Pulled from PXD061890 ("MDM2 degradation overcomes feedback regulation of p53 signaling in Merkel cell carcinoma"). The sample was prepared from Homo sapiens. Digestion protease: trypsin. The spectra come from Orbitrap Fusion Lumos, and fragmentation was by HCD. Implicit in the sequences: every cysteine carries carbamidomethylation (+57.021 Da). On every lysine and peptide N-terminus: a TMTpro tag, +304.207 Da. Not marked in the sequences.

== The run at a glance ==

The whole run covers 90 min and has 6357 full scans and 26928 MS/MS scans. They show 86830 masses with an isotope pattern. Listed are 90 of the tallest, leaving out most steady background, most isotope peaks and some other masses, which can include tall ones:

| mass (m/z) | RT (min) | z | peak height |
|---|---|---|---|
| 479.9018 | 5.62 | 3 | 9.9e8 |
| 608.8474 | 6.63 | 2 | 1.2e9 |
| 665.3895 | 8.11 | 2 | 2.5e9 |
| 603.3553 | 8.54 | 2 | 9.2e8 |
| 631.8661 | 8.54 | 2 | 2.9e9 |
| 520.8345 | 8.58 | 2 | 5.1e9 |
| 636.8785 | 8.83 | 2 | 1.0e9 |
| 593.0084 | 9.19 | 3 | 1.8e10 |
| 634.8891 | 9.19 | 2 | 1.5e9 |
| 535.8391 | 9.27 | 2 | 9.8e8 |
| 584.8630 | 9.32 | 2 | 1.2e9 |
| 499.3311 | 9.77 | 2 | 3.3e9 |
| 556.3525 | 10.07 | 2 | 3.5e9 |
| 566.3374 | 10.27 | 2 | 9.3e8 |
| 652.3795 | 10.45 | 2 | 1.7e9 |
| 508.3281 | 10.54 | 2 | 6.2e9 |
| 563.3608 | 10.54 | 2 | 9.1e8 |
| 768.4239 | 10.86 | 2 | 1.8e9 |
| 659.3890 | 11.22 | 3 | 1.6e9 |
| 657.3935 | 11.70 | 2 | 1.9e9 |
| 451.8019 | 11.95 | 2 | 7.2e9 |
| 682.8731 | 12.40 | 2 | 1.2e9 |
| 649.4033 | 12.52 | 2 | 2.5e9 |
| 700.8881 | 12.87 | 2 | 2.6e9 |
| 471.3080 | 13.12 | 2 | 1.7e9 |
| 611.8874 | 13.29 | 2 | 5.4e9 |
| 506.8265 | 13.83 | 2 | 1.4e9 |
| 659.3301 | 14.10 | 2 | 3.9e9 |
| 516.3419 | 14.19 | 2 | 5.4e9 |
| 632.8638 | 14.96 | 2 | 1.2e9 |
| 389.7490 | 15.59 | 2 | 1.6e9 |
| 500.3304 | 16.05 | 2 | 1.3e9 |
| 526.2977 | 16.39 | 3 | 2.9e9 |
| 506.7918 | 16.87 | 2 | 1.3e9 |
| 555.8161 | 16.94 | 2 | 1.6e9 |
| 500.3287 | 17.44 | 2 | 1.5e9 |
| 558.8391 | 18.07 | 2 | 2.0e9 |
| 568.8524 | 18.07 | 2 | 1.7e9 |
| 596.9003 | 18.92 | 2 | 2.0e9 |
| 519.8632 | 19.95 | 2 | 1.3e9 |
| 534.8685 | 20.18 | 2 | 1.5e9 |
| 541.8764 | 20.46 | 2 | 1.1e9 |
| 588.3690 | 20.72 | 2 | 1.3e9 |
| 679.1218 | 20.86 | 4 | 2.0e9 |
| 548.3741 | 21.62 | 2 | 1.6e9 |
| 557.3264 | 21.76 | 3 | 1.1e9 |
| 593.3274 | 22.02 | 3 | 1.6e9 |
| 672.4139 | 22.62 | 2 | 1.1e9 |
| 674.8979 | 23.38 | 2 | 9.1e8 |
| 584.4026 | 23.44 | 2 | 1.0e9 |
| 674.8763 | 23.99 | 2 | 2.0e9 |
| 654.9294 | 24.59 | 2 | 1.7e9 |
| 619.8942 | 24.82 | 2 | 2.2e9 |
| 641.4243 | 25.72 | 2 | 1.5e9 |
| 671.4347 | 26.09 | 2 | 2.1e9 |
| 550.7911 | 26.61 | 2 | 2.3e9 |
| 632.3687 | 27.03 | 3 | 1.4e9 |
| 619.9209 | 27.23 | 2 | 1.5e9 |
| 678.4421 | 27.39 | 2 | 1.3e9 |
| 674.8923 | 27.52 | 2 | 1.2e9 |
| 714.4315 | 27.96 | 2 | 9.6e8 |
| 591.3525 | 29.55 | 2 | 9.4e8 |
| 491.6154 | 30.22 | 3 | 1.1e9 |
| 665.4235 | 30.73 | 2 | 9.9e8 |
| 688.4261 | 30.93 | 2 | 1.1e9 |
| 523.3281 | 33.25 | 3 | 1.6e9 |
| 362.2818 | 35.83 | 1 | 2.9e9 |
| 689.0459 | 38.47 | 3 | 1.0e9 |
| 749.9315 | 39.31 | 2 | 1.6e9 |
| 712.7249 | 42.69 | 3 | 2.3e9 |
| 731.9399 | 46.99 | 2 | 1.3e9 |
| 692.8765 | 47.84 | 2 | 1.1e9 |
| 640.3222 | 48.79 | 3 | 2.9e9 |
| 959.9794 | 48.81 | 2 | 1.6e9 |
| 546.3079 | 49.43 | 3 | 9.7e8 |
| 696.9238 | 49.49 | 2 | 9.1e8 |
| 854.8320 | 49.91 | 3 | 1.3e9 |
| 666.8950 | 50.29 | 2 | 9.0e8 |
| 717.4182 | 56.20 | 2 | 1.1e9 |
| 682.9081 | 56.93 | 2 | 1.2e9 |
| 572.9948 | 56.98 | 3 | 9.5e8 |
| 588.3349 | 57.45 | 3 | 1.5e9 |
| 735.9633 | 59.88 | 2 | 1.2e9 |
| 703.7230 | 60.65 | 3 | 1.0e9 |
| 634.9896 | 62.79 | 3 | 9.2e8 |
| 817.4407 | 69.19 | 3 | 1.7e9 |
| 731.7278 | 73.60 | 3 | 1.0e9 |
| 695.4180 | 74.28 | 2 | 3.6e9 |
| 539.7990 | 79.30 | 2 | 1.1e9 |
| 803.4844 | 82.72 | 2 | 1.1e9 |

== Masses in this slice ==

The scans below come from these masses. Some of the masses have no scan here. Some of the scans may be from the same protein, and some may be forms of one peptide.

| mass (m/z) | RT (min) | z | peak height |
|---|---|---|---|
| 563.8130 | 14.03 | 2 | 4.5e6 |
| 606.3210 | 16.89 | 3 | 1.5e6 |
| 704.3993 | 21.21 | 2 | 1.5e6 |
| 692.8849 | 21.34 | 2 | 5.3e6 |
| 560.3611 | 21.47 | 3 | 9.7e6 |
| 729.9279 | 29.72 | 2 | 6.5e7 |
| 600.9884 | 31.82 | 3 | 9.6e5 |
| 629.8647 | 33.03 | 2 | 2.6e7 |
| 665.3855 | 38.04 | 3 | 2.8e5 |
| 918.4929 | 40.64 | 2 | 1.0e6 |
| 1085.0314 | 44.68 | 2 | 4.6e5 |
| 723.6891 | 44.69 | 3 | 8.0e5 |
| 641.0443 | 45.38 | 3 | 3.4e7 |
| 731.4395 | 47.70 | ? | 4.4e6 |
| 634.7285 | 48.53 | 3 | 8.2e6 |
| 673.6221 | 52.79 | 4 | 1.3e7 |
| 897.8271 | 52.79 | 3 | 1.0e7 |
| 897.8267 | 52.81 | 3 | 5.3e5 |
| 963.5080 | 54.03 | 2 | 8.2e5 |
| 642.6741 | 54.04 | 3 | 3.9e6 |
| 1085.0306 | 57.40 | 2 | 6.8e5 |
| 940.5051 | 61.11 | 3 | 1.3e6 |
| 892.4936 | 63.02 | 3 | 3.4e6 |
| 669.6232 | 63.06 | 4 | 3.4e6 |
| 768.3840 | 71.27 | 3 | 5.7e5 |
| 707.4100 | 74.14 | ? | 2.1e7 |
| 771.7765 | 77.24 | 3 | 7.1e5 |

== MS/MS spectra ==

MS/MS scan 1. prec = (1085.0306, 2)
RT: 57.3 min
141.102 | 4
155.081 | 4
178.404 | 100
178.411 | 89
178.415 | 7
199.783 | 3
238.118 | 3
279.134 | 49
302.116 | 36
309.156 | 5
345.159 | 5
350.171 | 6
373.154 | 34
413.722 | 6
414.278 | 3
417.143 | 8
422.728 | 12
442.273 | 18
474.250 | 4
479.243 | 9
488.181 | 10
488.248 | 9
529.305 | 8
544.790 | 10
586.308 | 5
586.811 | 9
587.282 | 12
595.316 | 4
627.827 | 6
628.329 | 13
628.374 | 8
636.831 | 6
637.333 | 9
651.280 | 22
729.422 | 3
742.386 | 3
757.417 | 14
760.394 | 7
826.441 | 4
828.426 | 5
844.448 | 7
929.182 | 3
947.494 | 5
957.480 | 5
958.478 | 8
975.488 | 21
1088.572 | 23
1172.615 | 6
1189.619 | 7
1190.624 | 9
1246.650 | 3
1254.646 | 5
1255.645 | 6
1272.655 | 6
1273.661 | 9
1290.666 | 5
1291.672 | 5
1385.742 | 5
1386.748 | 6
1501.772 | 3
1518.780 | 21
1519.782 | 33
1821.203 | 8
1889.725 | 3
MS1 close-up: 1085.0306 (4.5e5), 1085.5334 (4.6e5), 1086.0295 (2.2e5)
What each peak is:
ion	m/z
y2	279.134
int PGM(ox)	302.116
y3	350.171
int PGM(ox)A	373.154
a1	414.278
int DPGM(ox)	417.143
b1	442.273
b2	529.305
b8-H2O++	586.308
y6-CH4SO	587.282
b8++	595.316
b3	628.374
b9-H2O++	636.831
y6	651.280
a4	729.422
b4	757.417
b5-H2O	826.441
b5	844.448
a6	947.494
b6-H2O	957.480
b6	975.488
b7	1088.572
b8	1189.619
b8 isotope	1190.624
b9-H2O	1272.655
b9-H2O isotope	1273.661
b9	1290.666
b9 isotope	1291.672
b10-H2O	1385.742
b10-H2O isotope	1386.748
b11	1518.780
b11 isotope	1519.782
Putative IDs:
1) HSVESMITTLDPGM(ox)APY: probable, 85%
2) HSVESMITTLDP(ox)GMAPY: unlikely, 10%
Source protein: Protein PRRC1 (PRRC1, Q96M27)

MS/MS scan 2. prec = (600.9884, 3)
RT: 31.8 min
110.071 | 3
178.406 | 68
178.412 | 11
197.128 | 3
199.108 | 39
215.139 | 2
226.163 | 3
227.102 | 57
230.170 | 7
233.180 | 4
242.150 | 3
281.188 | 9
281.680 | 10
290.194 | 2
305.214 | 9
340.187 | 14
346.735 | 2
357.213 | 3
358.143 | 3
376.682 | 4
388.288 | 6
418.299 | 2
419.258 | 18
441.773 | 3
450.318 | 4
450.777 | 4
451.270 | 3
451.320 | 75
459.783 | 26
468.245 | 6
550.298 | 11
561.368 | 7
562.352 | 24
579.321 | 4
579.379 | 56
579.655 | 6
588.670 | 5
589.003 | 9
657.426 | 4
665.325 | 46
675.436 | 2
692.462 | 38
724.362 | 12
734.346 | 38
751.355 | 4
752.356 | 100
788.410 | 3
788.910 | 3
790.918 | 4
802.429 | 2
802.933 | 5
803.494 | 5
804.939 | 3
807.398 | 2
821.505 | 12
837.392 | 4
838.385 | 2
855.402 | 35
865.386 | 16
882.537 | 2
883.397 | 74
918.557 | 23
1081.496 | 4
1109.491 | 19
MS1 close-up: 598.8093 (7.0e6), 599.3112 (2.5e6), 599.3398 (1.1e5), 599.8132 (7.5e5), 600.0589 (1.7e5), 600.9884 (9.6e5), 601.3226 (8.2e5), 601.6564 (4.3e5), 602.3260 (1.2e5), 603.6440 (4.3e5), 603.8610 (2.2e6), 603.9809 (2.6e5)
What each peak is:
ion	m/z
int PE-CO	199.108
y1++	226.163
int PE	227.102
int LQ	242.150
y2-NH3++	281.680
y2++	290.194
tag ion	305.214
int PEL	340.187
y3++	346.735
int MPE	358.143
b1	419.258
y5-H2O++	450.777
y5-NH3++	451.270
y1	451.320
y5++	459.783
int PELQ	468.245
b2	550.298
y2-H2O	561.368
y2-NH3	562.352
y2	579.379
b3	665.325
y3-NH3	675.436
y3	692.462
a4	724.362
b4-H2O	734.346
b4	752.356
y4-H2O	803.494
y4	821.505
a5	855.402
b5-H2O	865.386
b5	883.397
y5	918.557
a7	1081.496
b7	1109.491
Putative IDs:
1) NMDSMPELQK: confident, 99%
Source protein: Regulator of nonsense transcripts 1 (UPF1, Q92900)

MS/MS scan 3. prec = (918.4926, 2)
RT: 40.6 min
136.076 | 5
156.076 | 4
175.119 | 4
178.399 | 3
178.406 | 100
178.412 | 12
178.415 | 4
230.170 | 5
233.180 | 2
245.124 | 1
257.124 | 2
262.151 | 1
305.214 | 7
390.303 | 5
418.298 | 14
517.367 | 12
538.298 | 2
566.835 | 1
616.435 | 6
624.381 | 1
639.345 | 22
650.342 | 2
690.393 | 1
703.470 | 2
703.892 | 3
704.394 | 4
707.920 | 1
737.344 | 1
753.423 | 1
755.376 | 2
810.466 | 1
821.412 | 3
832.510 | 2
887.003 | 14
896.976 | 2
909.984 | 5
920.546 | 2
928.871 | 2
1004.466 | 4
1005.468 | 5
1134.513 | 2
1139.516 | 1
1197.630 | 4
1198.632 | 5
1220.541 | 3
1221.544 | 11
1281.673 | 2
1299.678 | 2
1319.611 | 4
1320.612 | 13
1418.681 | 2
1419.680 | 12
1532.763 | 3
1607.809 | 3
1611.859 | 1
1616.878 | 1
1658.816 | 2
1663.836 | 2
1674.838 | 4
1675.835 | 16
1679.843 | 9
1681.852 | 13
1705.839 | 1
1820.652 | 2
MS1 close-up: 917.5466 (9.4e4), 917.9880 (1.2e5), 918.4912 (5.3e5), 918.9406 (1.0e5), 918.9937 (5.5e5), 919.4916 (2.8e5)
What each peak is:
ion	m/z
imm Y	136.076
y1	175.119
y2-NH3	245.124
y2	262.151
tag ion	305.214
a1	390.303
b1	418.298
b2	517.367
y4	538.298
b3	616.435
y5	639.345
b4	703.470
y6-NH3	737.344
b5	832.510
y8	1004.466
b8	1197.630
b8 isotope	1198.632
y10	1220.541
y11	1319.611
y12	1418.681
Putative IDs:
1) LVVSESYDTYISR: confident, 99%
Source protein: Ubiquitin-associated and SH3 domain-containing protein B (UBASH3B, Q8TF42)

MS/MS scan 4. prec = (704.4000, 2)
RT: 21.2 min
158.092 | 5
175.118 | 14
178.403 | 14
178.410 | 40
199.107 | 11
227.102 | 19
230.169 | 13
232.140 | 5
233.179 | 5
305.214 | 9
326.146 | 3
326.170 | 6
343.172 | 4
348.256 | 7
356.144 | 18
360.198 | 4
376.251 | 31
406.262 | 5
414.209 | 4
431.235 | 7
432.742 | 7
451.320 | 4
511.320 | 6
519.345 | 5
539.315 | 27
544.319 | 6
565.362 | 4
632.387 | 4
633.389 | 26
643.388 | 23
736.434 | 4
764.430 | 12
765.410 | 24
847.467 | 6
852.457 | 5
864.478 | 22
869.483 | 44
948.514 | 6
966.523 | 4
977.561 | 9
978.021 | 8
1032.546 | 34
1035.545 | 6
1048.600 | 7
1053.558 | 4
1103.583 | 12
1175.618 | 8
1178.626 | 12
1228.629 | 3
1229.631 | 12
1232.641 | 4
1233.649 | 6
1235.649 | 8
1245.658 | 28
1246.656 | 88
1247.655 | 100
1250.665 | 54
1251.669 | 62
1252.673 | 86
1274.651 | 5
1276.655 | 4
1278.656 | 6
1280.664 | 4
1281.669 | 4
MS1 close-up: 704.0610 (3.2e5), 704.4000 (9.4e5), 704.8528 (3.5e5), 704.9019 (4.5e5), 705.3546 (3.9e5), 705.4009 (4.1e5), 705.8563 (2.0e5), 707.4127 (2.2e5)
What each peak is:
ion	m/z
y1-NH3	158.092
y1	175.118
y2	232.140
tag ion	305.214
int PEV	326.170
y3-NH3	343.172
a1	348.256
y3	360.198
b1	376.251
y4-NH3	414.209
y4	431.235
a2	511.320
b2	539.315
y5	544.319
y6	643.388
b4	765.410
y8-NH3	852.457
b5	864.478
y8	869.483
b6	977.561
y9	1032.546
b7	1048.600
Putative IDs:
1) AYPEVLAQGR: confident, 99%
Source protein: GH3 domain-containing protein (GHDC, Q8N2G8)

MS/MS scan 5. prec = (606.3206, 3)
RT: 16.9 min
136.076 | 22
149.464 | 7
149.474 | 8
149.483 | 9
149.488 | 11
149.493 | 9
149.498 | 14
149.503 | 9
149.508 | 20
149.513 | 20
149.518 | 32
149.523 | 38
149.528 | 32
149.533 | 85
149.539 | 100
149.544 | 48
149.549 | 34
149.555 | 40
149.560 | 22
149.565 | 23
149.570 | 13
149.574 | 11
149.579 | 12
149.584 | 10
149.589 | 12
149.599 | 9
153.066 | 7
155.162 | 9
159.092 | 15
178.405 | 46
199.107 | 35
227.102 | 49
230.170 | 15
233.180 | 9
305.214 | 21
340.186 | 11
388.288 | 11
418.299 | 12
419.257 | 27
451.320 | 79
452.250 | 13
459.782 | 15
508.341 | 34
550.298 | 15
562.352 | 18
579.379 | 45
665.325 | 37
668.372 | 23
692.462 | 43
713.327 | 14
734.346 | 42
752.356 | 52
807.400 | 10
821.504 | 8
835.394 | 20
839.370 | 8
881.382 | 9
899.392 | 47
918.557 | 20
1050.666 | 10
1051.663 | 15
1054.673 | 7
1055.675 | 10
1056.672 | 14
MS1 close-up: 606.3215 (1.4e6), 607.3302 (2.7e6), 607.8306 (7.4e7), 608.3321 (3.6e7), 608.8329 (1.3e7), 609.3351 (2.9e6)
Relative to scan 2, the neutral mass is about 16.00 Da heavier. The peaks in common include that scan's b3, b4, y1, y2, y3, y4, y5 and y5++. Moved by the same mass: that scan's b5 to 899.392.
What each peak is:
ion	m/z
tag ion	305.214
int PEL	340.186
b1	419.257
y1	451.320
y5++	459.782
b2	550.298
y2-NH3	562.352
y2	579.379
b3	665.325
y3	692.462
b4-H2O	734.346
b4	752.356
y4	821.504
b5-CH4SO	835.394
b5-H2O	881.382
b5	899.392
y5	918.557
Putative IDs:
1) NMDSM(ox)PELQK: confident, 99%
Source protein: Regulator of nonsense transcripts 1 (UPF1, Q92900)

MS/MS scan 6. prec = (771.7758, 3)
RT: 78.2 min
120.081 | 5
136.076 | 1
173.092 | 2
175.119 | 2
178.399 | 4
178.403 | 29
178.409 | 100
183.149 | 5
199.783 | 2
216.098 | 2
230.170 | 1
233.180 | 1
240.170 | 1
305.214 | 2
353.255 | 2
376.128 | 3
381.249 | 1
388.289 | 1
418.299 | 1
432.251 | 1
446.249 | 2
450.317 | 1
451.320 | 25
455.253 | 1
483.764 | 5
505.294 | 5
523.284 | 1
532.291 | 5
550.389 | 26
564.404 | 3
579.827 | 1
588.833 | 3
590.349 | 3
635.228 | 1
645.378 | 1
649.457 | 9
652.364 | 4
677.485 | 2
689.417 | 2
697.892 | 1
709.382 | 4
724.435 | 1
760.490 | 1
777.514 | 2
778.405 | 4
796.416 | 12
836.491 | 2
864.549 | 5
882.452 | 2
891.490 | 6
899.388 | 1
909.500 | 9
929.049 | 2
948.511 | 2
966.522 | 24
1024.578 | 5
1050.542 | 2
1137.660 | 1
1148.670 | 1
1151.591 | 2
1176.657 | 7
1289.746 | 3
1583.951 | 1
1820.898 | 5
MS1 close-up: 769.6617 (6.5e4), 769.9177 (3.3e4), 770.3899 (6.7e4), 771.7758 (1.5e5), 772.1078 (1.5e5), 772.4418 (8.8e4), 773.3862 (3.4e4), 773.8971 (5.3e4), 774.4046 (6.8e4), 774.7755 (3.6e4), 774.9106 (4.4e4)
What each peak is:
ion	m/z
imm F	120.081
int SQ	216.098
tag ion	305.214
int CSQ	376.128
int LGPL	381.249
y1	451.320
b2	505.294
y2	550.389
y3	649.457
b3	652.364
b4	709.382
y4-NH3	760.490
y4	777.514
b5-H2O	778.405
b5	796.416
y5	864.549
b6-H2O	891.490
b6	909.500
b7-H2O	948.511
b7	966.522
y6	1024.578
y7	1137.660
a9	1148.670
b9	1176.657
b10	1289.746
Putative IDs:
1) AEFGSLGPLLCSQVVK: confident, 99%
Source protein: Transcription initiation factor TFIID subunit 6 (TAF6, P49848)

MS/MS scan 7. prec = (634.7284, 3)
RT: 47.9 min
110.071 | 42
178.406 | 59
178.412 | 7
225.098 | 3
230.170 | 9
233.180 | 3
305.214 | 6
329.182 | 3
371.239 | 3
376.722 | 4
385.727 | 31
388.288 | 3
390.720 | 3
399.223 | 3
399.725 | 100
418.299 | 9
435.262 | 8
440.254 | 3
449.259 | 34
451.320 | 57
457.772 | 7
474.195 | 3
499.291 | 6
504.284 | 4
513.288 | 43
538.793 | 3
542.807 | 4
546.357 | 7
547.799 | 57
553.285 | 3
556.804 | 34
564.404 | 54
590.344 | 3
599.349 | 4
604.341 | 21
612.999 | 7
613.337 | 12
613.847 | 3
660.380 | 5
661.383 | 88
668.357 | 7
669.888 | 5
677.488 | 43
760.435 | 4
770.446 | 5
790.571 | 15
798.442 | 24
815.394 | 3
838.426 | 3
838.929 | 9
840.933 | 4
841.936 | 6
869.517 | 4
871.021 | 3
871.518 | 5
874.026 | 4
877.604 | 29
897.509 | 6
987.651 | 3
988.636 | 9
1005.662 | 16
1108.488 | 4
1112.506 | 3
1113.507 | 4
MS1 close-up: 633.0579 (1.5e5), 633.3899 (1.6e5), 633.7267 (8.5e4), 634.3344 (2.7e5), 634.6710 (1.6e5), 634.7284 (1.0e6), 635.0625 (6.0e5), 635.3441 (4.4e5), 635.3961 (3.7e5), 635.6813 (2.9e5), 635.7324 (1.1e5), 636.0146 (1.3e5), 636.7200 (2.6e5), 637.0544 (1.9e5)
What each peak is:
ion	m/z
imm H	110.071
tag ion	305.214
int QSL	329.182
b5-H2O++	390.720
b5++	399.725
b1	418.299
b6-H2O++	440.254
b6++	449.259
y1	451.320
b7-H2O++	504.284
b7++	513.288
b3	546.357
b8-H2O++	547.799
b8++	556.804
y2	564.404
b9-H2O++	604.341
b4	661.383
b10++	669.888
y3	677.488
a5	770.446
y4	790.571
b5	798.442
a6	869.517
y5	877.604
b6	897.509
y6-H2O	987.651
y6-NH3	988.636
y6	1005.662
Putative IDs:
1) IGADHVQSLLLK: confident, 99%
Source protein: Transcription initiation factor TFIID subunit 6 (TAF6, P49848)

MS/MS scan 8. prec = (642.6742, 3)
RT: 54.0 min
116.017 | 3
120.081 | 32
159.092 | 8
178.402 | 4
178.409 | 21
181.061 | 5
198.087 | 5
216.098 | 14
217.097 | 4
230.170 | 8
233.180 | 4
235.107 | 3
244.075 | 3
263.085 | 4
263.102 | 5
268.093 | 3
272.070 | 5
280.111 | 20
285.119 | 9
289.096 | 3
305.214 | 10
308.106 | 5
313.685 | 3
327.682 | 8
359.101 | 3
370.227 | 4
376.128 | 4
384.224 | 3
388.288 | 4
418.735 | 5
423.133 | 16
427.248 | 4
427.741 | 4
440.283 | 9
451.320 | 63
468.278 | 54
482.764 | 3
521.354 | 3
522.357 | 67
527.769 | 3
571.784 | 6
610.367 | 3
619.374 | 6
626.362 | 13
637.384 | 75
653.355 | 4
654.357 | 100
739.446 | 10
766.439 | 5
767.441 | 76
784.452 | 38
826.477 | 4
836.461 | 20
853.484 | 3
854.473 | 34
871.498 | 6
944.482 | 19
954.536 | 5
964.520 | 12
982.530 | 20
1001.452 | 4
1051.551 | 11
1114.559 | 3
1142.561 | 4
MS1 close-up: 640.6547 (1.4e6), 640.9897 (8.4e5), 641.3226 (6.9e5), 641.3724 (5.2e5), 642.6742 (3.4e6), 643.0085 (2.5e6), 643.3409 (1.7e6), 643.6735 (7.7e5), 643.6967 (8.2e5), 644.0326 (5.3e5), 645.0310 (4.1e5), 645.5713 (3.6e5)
What each peak is:
ion	m/z
imm F	120.081
imm W	159.092
int SQ-H2O	198.087
int SQ	216.098
int FD-CO	235.107
int FD	263.102
int CF-CO	280.111
int QC	289.096
tag ion	305.214
int CF	308.106
int SQC	376.128
int CFD	423.133
a1	440.283
y1	451.320
b1	468.278
y2	522.357
y6-H2O++	527.769
y3-H2O	619.374
a2	626.362
y3	637.384
b2	654.357
a3	739.446
y4-H2O	766.439
b3	767.441
y4	784.452
a4	826.477
b4-H2O	836.461
b4	854.473
y5	944.482
a5	954.536
b5-H2O	964.520
b5	982.530
a6	1114.559
b6	1142.561
Putative IDs:
1) YWLSQCFDAK: confident, 99%
Source protein: Ubiquitin-associated and SH3 domain-containing protein B (UBASH3B, Q8TF42)

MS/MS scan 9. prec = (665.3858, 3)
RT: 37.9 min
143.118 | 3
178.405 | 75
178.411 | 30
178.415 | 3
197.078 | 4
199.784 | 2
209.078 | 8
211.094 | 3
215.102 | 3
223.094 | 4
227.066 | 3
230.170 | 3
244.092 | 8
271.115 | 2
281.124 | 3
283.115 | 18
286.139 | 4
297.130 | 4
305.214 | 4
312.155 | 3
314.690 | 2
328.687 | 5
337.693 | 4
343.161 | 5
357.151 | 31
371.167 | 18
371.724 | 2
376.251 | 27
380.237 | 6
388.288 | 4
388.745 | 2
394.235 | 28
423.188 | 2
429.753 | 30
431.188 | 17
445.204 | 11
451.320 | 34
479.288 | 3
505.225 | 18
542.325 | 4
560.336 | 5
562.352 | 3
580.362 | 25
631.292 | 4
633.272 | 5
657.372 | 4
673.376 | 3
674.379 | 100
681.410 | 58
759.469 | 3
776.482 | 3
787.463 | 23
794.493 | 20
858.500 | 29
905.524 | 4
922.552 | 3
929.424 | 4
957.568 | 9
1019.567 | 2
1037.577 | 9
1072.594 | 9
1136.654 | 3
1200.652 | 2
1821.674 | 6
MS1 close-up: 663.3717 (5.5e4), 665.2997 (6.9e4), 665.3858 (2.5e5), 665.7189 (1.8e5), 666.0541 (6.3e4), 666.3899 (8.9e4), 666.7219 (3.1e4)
What each peak is:
ion	m/z
int VD	215.102
int DQ	244.092
int AVD	286.139
tag ion	305.214
int VDQ	343.161
b1	376.251
y4-H2O++	388.745
y1	451.320
b3-H2O	542.325
b3	560.336
y2-H2O	562.352
y2	580.362
b4	674.379
y3	681.410
a5	759.469
y4-H2O	776.482
b5	787.463
y4	794.493
b6	858.500
y5-NH3	905.524
y5	922.552
b7	957.568
y6-H2O	1019.567
y6	1037.577
b8	1072.594
y7	1136.654
b9	1200.652
Putative IDs:
1) APSNIAVDQLTEK: confident, 99%
Source protein: Regulator of nonsense transcripts 1 (UPF1, Q92900)

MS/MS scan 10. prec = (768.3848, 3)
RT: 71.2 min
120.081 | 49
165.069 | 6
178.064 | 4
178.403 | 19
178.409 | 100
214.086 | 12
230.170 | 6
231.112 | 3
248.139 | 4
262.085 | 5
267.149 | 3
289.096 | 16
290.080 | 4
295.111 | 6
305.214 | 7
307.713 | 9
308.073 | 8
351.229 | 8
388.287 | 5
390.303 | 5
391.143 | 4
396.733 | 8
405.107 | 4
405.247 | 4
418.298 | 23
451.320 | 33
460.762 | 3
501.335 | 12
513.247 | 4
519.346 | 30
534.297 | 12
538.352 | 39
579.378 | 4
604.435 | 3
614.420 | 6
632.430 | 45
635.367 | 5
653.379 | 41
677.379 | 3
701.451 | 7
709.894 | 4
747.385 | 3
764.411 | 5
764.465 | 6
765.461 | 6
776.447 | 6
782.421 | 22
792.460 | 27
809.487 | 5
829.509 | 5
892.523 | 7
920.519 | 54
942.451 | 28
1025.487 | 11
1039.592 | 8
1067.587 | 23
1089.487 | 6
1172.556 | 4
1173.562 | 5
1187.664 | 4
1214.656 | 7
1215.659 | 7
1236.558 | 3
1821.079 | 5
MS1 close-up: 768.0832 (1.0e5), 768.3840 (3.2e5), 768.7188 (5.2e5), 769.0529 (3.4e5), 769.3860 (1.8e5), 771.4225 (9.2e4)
What each peak is:
ion	m/z
imm F	120.081
int CE-CO	262.085
int CQ	289.096
int CE	290.080
int FM(ox)	295.111
tag ion	305.214
int M(ox)C	308.073
a1	390.303
int CED	405.107
b1	418.298
y1	451.320
b2-H2O	501.335
b2	519.346
y2	538.352
a3	604.435
b3-H2O	614.420
b3	632.430
y3-H2O	635.367
y3	653.379
y4-H2O	764.411
a4	764.465
y4	782.421
b4	792.460
a5	892.523
b5	920.519
y5	942.451
y6-CH4SO	1025.487
a6	1039.592
b6	1067.587
y6	1089.487
y7-CH4SO	1172.556
y7-CH4SO isotope	1173.562
b7	1214.656
b7 isotope	1215.659
y7	1236.558
Putative IDs:
1) ITLCQFFM(ox)CEDSK: confident, 99%
Source protein: Ubiquitin-associated and SH3 domain-containing protein B (UBASH3B, Q8TF42)

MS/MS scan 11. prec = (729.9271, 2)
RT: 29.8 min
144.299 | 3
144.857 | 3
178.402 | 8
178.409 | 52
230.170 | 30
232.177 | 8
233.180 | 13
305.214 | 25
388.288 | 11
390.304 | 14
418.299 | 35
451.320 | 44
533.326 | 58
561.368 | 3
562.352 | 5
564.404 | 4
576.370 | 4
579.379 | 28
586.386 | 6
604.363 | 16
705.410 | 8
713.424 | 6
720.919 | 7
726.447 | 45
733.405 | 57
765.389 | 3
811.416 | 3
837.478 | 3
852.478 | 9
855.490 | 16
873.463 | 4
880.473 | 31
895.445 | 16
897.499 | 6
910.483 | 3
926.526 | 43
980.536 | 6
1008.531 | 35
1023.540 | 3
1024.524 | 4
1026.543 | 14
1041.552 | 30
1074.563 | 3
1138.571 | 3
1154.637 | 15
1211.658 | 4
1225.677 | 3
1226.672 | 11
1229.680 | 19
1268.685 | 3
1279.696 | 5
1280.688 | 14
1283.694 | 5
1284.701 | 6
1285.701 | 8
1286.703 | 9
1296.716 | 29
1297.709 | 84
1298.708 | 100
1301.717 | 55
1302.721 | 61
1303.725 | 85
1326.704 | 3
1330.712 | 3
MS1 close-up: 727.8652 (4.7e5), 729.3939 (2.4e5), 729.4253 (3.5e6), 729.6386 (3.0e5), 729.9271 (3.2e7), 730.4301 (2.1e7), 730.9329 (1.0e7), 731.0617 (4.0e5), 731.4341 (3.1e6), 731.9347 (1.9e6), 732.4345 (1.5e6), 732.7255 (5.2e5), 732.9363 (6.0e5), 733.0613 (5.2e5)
What each peak is:
ion	m/z
tag ion	305.214
a1	390.304
b1	418.299
y1	451.320
b2	533.326
y2-H2O	561.368
y2-NH3	562.352
a3	576.370
y2	579.379
b3	604.363
a4	705.410
parent-H2O++	720.919
y3	726.447
b4	733.405
y4-H2O	837.478
a5	852.478
y4	855.490
b5	880.473
y5	926.526
a6	980.536
b6	1008.531
y6-H2O	1023.540
y6-NH3	1024.524
y6	1041.552
Putative IDs:
1) LDAEFQK: confident, 99%
Source protein: PRKR-interacting protein 1 (PRKRIP1, Q9H875)

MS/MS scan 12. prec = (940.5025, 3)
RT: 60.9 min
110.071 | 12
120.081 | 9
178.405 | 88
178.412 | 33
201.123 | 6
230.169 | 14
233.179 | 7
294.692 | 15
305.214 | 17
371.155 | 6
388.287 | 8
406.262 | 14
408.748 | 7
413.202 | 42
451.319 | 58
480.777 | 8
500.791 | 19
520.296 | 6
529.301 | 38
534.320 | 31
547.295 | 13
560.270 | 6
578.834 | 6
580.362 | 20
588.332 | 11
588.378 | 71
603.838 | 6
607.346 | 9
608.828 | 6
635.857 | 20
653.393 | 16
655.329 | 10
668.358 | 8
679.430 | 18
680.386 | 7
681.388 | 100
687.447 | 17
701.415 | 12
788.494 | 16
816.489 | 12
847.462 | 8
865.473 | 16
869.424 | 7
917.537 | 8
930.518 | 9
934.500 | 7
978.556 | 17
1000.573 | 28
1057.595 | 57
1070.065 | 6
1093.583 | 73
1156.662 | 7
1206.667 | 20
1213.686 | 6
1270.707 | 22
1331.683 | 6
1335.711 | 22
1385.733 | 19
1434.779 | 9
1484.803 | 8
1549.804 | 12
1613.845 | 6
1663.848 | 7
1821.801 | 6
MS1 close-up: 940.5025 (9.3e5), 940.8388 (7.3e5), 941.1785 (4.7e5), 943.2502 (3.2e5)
What each peak is:
ion	m/z
imm H	110.071
imm F	120.081
int SL	201.123
y2++	294.692
tag ion	305.214
int GPDT	371.155
b1	406.262
int PSLD	413.202
y1	451.319
y6++	500.791
y7-H2O++	520.296
y7++	529.301
b2	534.320
y8++	578.834
y2	588.378
y9++	607.346
y10++	635.857
a3	653.393
int PSLDIE	655.329
b3	681.388
y3	687.447
y4	788.494
b5-H2O	847.462
b5	865.473
parent-H2O+++	934.500
b6	978.556
y6	1000.573
y7	1057.595
y18++	1070.065
b7	1093.583
y8	1156.662
b8	1206.667
y9	1213.686
y10	1270.707
b9	1335.711
y11	1385.733
b10	1434.779
y12	1484.803
b11	1549.804
y13	1613.845
b13	1663.848
Putative IDs:
1) TQFPSLDIEVDGGVGPDTVHK: probable, 90%
Source protein: Ribulose-phosphate 3-epimerase (RPE, Q96AT9)

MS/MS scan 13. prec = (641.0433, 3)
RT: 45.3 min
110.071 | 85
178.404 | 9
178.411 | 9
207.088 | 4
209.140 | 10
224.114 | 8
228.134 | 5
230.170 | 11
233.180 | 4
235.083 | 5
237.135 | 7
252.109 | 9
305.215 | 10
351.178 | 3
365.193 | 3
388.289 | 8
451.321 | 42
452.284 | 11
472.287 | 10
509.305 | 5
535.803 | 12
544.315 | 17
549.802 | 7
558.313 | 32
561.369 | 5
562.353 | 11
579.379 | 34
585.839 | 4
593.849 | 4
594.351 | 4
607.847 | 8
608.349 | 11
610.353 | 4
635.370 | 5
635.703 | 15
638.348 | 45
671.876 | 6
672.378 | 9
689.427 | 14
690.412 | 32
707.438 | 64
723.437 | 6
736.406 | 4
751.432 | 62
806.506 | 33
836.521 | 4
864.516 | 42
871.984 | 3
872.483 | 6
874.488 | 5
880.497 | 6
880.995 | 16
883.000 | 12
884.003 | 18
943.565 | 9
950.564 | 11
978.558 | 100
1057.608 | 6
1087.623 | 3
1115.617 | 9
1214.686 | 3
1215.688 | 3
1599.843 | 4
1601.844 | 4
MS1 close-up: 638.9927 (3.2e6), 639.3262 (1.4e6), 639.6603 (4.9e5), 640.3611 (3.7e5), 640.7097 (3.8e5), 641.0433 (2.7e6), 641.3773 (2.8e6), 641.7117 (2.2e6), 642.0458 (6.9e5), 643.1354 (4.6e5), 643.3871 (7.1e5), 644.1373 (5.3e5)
What each peak is:
ion	m/z
imm H	110.071
int HV-CO	209.140
int NH-CO	224.114
int LN	228.134
int HV	237.135
int NH	252.109
tag ion	305.215
int NHV	351.178
int LNH	365.193
y1	451.321
b1	452.284
y5++	472.287
b2	509.305
b7-NH3++	549.802
b7++	558.313
y2-H2O	561.369
y2-NH3	562.353
y2	579.379
b8++	607.847
b8++ isotope	608.349
a3	610.353
parent-NH3+++	635.370
b3	638.348
b9++	671.876
b9++ isotope	672.378
y3-H2O	689.427
y3-NH3	690.412
y3	707.438
a4	723.437
b4	751.432
y4	806.506
a5	836.521
b5	864.516
y5	943.565
a6	950.564
b6	978.558
y6	1057.608
a7	1087.623
b7	1115.617
b8	1214.686
b8 isotope	1215.688
Putative IDs:
1) FGELLNHVQQK: confident, 99%
Source protein: Glutamine and serine-rich protein 1 (QSER1, Q2KHR3)

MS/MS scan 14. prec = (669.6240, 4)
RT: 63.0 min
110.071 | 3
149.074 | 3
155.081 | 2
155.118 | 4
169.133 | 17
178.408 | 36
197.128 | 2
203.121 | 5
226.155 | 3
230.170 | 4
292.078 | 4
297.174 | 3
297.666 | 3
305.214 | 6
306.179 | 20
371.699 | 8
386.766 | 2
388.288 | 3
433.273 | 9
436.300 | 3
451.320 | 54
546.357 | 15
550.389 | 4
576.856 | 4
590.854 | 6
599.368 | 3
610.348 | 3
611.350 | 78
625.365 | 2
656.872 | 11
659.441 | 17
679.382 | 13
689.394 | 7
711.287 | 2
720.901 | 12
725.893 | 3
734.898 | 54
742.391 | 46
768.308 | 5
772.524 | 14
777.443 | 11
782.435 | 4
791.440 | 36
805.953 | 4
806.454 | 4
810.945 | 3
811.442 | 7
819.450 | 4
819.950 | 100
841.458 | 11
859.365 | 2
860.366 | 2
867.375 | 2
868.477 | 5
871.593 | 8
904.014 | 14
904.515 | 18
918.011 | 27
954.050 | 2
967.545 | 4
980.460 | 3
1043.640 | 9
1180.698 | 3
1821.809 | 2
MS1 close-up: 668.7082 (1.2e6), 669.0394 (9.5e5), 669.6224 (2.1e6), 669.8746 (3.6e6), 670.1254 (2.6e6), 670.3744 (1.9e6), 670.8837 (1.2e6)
What each peak is:
ion	m/z
imm H	110.071
int GP	155.081
int PV-CO	169.133
int PV	197.128
int MC	292.078
y2-NH3++	297.666
tag ion	305.214
y2++	306.179
y3++	371.699
b1	433.273
y1	451.320
b2	546.357
b8++	590.854
y2	611.350
b3	659.441
b10-H2O++	725.893
b10++	734.898
y3	742.391
b4	772.524
b11-H2O++	782.435
b11++	791.440
b12-H2O++	810.945
b12-NH3++	811.442
b12++	819.950
y4	841.458
b13++	868.477
b5	871.593
b14++	918.011
b15++	967.545
b7	1043.640
b8	1180.698
Putative IDs:
1) QLILVGDHCQLGPVVMCK: confident, 99%
Source protein: Regulator of nonsense transcripts 1 (UPF1, Q92900)

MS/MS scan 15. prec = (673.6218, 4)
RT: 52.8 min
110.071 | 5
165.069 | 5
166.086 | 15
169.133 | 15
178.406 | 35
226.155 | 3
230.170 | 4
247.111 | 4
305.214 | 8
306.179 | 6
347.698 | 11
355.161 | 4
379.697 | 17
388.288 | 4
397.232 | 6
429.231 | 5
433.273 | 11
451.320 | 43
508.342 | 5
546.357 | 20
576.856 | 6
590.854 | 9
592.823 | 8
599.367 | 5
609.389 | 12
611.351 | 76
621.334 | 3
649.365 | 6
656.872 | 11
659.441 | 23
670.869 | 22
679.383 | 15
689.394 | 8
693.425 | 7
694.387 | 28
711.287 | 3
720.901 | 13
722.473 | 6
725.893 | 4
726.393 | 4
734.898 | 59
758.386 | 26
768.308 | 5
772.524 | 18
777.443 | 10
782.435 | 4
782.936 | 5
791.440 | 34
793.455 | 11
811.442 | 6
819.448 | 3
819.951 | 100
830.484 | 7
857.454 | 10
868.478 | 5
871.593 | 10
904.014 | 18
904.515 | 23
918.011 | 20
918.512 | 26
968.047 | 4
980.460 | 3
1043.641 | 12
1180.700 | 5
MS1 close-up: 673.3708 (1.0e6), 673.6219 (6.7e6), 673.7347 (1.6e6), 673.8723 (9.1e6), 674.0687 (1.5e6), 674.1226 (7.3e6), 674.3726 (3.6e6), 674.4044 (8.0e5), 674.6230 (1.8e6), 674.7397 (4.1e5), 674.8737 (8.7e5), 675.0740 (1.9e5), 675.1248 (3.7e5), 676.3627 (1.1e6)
Against scan 14, the neutral mass is about 15.99 Da heavier. Recurring here: scan 14's b10++, b11++, b12++, b13++, b14++, y1, y2 and y2++. Moved by the same mass, divided by the ion's charge: that scan's y3 to 758.386, y3++ to 379.697, y4 to 857.454.
What each peak is:
ion	m/z
imm H	110.071
int VM(ox)	247.111
tag ion	305.214
y2++	306.179
y3-CH4SO++	347.698
y3++	379.697
y4-CH4SO++	397.232
y4++	429.231
b1	433.273
y1	451.320
b2	546.357
b8++	590.854
y2	611.351
b3	659.441
b9++	670.869
y3-CH4SO	694.387
b10-H2O++	725.893
b10-H2O++ isotope	726.393
b10++	734.898
y3	758.386
b4	772.524
b11-H2O++	782.435
b11-H2O++ isotope	782.936
b11++	791.440
y4-CH4SO	793.455
b12-NH3++	811.442
b12++	819.951
y4	857.454
b13++	868.478
b5	871.593
b14++	918.011
b14++ isotope	918.512
b7	1043.641
b8	1180.700
Putative IDs:
1) QLILVGDHCQLGPVVM(ox)CK: confident, 99%
Source protein: Regulator of nonsense transcripts 1 (UPF1, Q92900)

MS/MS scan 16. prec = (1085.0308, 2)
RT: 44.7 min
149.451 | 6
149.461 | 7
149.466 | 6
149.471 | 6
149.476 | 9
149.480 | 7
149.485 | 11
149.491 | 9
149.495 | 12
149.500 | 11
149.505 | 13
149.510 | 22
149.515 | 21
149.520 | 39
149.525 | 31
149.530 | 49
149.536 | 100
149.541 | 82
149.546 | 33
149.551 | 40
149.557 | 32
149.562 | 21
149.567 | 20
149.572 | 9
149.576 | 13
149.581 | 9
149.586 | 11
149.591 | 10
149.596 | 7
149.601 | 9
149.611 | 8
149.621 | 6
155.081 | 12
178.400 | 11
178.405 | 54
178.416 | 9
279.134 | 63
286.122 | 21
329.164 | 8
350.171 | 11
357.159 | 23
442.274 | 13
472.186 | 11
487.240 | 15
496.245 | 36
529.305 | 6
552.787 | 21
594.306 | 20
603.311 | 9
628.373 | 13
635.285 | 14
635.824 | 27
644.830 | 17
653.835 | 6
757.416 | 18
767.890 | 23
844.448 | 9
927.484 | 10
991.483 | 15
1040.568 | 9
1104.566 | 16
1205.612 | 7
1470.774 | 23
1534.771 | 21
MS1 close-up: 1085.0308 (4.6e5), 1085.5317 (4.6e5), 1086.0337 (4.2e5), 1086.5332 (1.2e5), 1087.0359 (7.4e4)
The same precursor as scan 1, but 13 min earlier. A modification may sit on another residue here, which would move the fragments between the two sites. Shared peaks include that scan's b1, b2, b3, b4, b5, y2 and y3.
What each peak is:
ion	m/z
y2	279.134
int PGM	286.122
y3	350.171
int PGMA	357.159
b1	442.274
b2	529.305
b8-H2O++	594.306
b8++	603.311
b3	628.373
y6	635.285
b9-H2O++	644.830
b9++	653.835
b4	757.416
b11++	767.890
b5	844.448
b6-CH4SO	927.484
b6	991.483
b7-CH4SO	1040.568
b7	1104.566
b8	1205.612
b11-CH4SO	1470.774
b11	1534.771
Putative IDs:
1) HSVESM(ox)ITTLDPGMAPY: confident, 99%
Source protein: Protein PRRC1 (PRRC1, Q96M27)

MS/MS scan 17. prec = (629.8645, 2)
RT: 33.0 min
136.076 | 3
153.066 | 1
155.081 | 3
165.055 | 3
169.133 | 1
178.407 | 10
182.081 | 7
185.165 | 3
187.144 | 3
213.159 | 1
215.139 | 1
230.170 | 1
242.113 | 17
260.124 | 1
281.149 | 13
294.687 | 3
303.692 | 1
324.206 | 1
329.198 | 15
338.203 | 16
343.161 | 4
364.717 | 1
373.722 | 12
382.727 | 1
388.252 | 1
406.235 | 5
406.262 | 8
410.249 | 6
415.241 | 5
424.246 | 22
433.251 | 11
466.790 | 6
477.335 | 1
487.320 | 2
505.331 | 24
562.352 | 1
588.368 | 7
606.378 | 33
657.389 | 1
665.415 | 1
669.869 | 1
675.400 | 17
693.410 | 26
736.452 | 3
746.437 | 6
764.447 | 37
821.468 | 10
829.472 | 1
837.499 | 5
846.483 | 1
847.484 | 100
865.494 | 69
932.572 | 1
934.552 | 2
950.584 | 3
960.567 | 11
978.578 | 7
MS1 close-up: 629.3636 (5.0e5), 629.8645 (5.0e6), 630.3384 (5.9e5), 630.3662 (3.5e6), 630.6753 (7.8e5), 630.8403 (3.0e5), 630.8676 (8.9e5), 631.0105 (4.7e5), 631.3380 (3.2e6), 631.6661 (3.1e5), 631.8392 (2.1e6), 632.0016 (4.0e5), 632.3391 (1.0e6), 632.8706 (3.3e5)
What each peak is:
ion	m/z
imm Y	136.076
y1	182.081
int IV-CO	185.165
int TI-CO	187.144
int IV	213.159
int TI	215.139
int TSA-H2O	242.113
int TSA	260.124
y2	281.149
b1	406.262
a2	477.335
b2-H2O	487.320
b2	505.331
b3-H2O	588.368
b3	606.378
a4	665.415
b4-H2O	675.400
b4	693.410
a5	736.452
b5-H2O	746.437
b5	764.447
a6	837.499
b6-H2O	847.484
b6	865.494
a7	950.584
b7-H2O	960.567
b7	978.578
Putative IDs:
1) TVTSATIVY: confident, 99%
Source protein: Regulator of nonsense transcripts 1 (UPF1, Q92900)

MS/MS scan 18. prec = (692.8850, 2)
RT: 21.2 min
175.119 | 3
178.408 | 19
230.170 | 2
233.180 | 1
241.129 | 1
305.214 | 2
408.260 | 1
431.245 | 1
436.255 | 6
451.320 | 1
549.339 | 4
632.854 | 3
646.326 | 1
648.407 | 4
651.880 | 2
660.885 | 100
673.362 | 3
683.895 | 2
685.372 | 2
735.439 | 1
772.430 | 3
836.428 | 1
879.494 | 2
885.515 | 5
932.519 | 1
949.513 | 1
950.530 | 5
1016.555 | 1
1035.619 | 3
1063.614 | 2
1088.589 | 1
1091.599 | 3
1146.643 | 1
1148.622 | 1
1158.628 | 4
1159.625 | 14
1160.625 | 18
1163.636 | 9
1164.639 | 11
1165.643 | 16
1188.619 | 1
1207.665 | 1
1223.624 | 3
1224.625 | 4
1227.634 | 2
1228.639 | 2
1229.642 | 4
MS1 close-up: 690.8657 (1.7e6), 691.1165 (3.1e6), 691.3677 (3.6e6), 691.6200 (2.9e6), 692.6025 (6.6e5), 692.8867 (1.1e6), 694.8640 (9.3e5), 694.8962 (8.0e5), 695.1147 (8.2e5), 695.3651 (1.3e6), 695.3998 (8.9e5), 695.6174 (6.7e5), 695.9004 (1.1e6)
What each peak is:
ion	m/z
y1	175.119
tag ion	305.214
a1	408.260
b1	436.255
b2	549.339
b3	648.407
parent-CH4SO++	660.885
y7-CH4SO	673.362
b4	735.439
y8-CH4SO	772.430
y8	836.428
b6	879.494
y9-CH4SO	885.515
b7-H2O	932.519
y9	949.513
b7	950.530
a8	1035.619
b8	1063.614
b9-CH4SO	1146.643
Putative IDs:
1) MIVSGSAIM(ox)R: probable, 90%
Source protein: Ribulose-phosphate 3-epimerase (RPE, Q96AT9)

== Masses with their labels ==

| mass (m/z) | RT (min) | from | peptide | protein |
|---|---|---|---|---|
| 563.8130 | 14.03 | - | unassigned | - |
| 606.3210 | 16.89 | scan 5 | NMDSM(ox)PELQK | UPF1 |
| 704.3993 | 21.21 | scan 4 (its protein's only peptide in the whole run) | AYPEVLAQGR | GHDC (rests on one peptide) |
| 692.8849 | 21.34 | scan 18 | MIVSGSAIM(ox)R | RPE |
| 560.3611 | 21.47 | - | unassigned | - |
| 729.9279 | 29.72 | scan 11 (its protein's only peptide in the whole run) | LDAEFQK | PRKRIP1 (rests on one peptide) |
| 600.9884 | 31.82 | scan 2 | NMDSMPELQK | UPF1 |
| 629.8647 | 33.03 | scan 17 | TVTSATIVY | UPF1 |
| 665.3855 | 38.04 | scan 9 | APSNIAVDQLTEK | UPF1 |
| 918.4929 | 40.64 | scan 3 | LVVSESYDTYISR | UBASH3B |
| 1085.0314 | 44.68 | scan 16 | HSVESM(ox)ITTLDPGMAPY | PRRC1 |
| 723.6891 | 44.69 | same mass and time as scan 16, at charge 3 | HSVESM(ox)ITTLDPGMAPY | PRRC1 |
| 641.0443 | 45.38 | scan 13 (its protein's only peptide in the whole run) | FGELLNHVQQK | QSER1 (rests on one peptide) |
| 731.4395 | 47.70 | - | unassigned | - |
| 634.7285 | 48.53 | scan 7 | IGADHVQSLLLK | TAF6 |
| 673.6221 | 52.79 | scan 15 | QLILVGDHCQLGPVVM(ox)CK | UPF1 |
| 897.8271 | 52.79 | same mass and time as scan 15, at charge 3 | QLILVGDHCQLGPVVM(ox)CK | UPF1 |
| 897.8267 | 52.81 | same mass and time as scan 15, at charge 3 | QLILVGDHCQLGPVVM(ox)CK | UPF1 |
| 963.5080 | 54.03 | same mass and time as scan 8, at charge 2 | YWLSQCFDAK | UBASH3B |
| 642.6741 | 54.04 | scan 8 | YWLSQCFDAK | UBASH3B |
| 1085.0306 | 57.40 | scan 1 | HSVESMITTLDPGM(ox)APY (site uncertain) | PRRC1 |
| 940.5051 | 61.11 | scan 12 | TQFPSLDIEVDGGVGPDTVHK | RPE |
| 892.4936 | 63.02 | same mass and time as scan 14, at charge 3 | QLILVGDHCQLGPVVMCK | UPF1 |
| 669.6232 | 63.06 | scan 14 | QLILVGDHCQLGPVVMCK | UPF1 |
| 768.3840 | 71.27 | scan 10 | ITLCQFFM(ox)CEDSK | UBASH3B |
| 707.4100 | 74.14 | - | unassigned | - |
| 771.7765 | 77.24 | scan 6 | AEFGSLGPLLCSQVVK | TAF6 |

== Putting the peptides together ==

- Scans 2, 5, 9, 14, 15 and 17: 4 peptides of Regulator of nonsense transcripts 1 (UPF1, Q92900). These scans cover residues 510-518, 532-544, 578-587 and 667-684 of its 1129 residues.
- Scans 3, 8 and 10: 3 peptides of Ubiquitin-associated and SH3 domain-containing protein B (UBASH3B, Q8TF42). These scans cover residues 127-139, 402-411 and 540-552 of its 649 residues.
- Scans 6 and 7: 2 peptides of Transcription initiation factor TFIID subunit 6 (TAF6, P49848). These scans cover residues 418-429 and 450-465 of its 677 residues.
- Scans 12 and 18: 2 peptides of Ribulose-phosphate 3-epimerase (RPE, Q96AT9). These scans cover residues 165-185 and 193-202 of its 228 residues.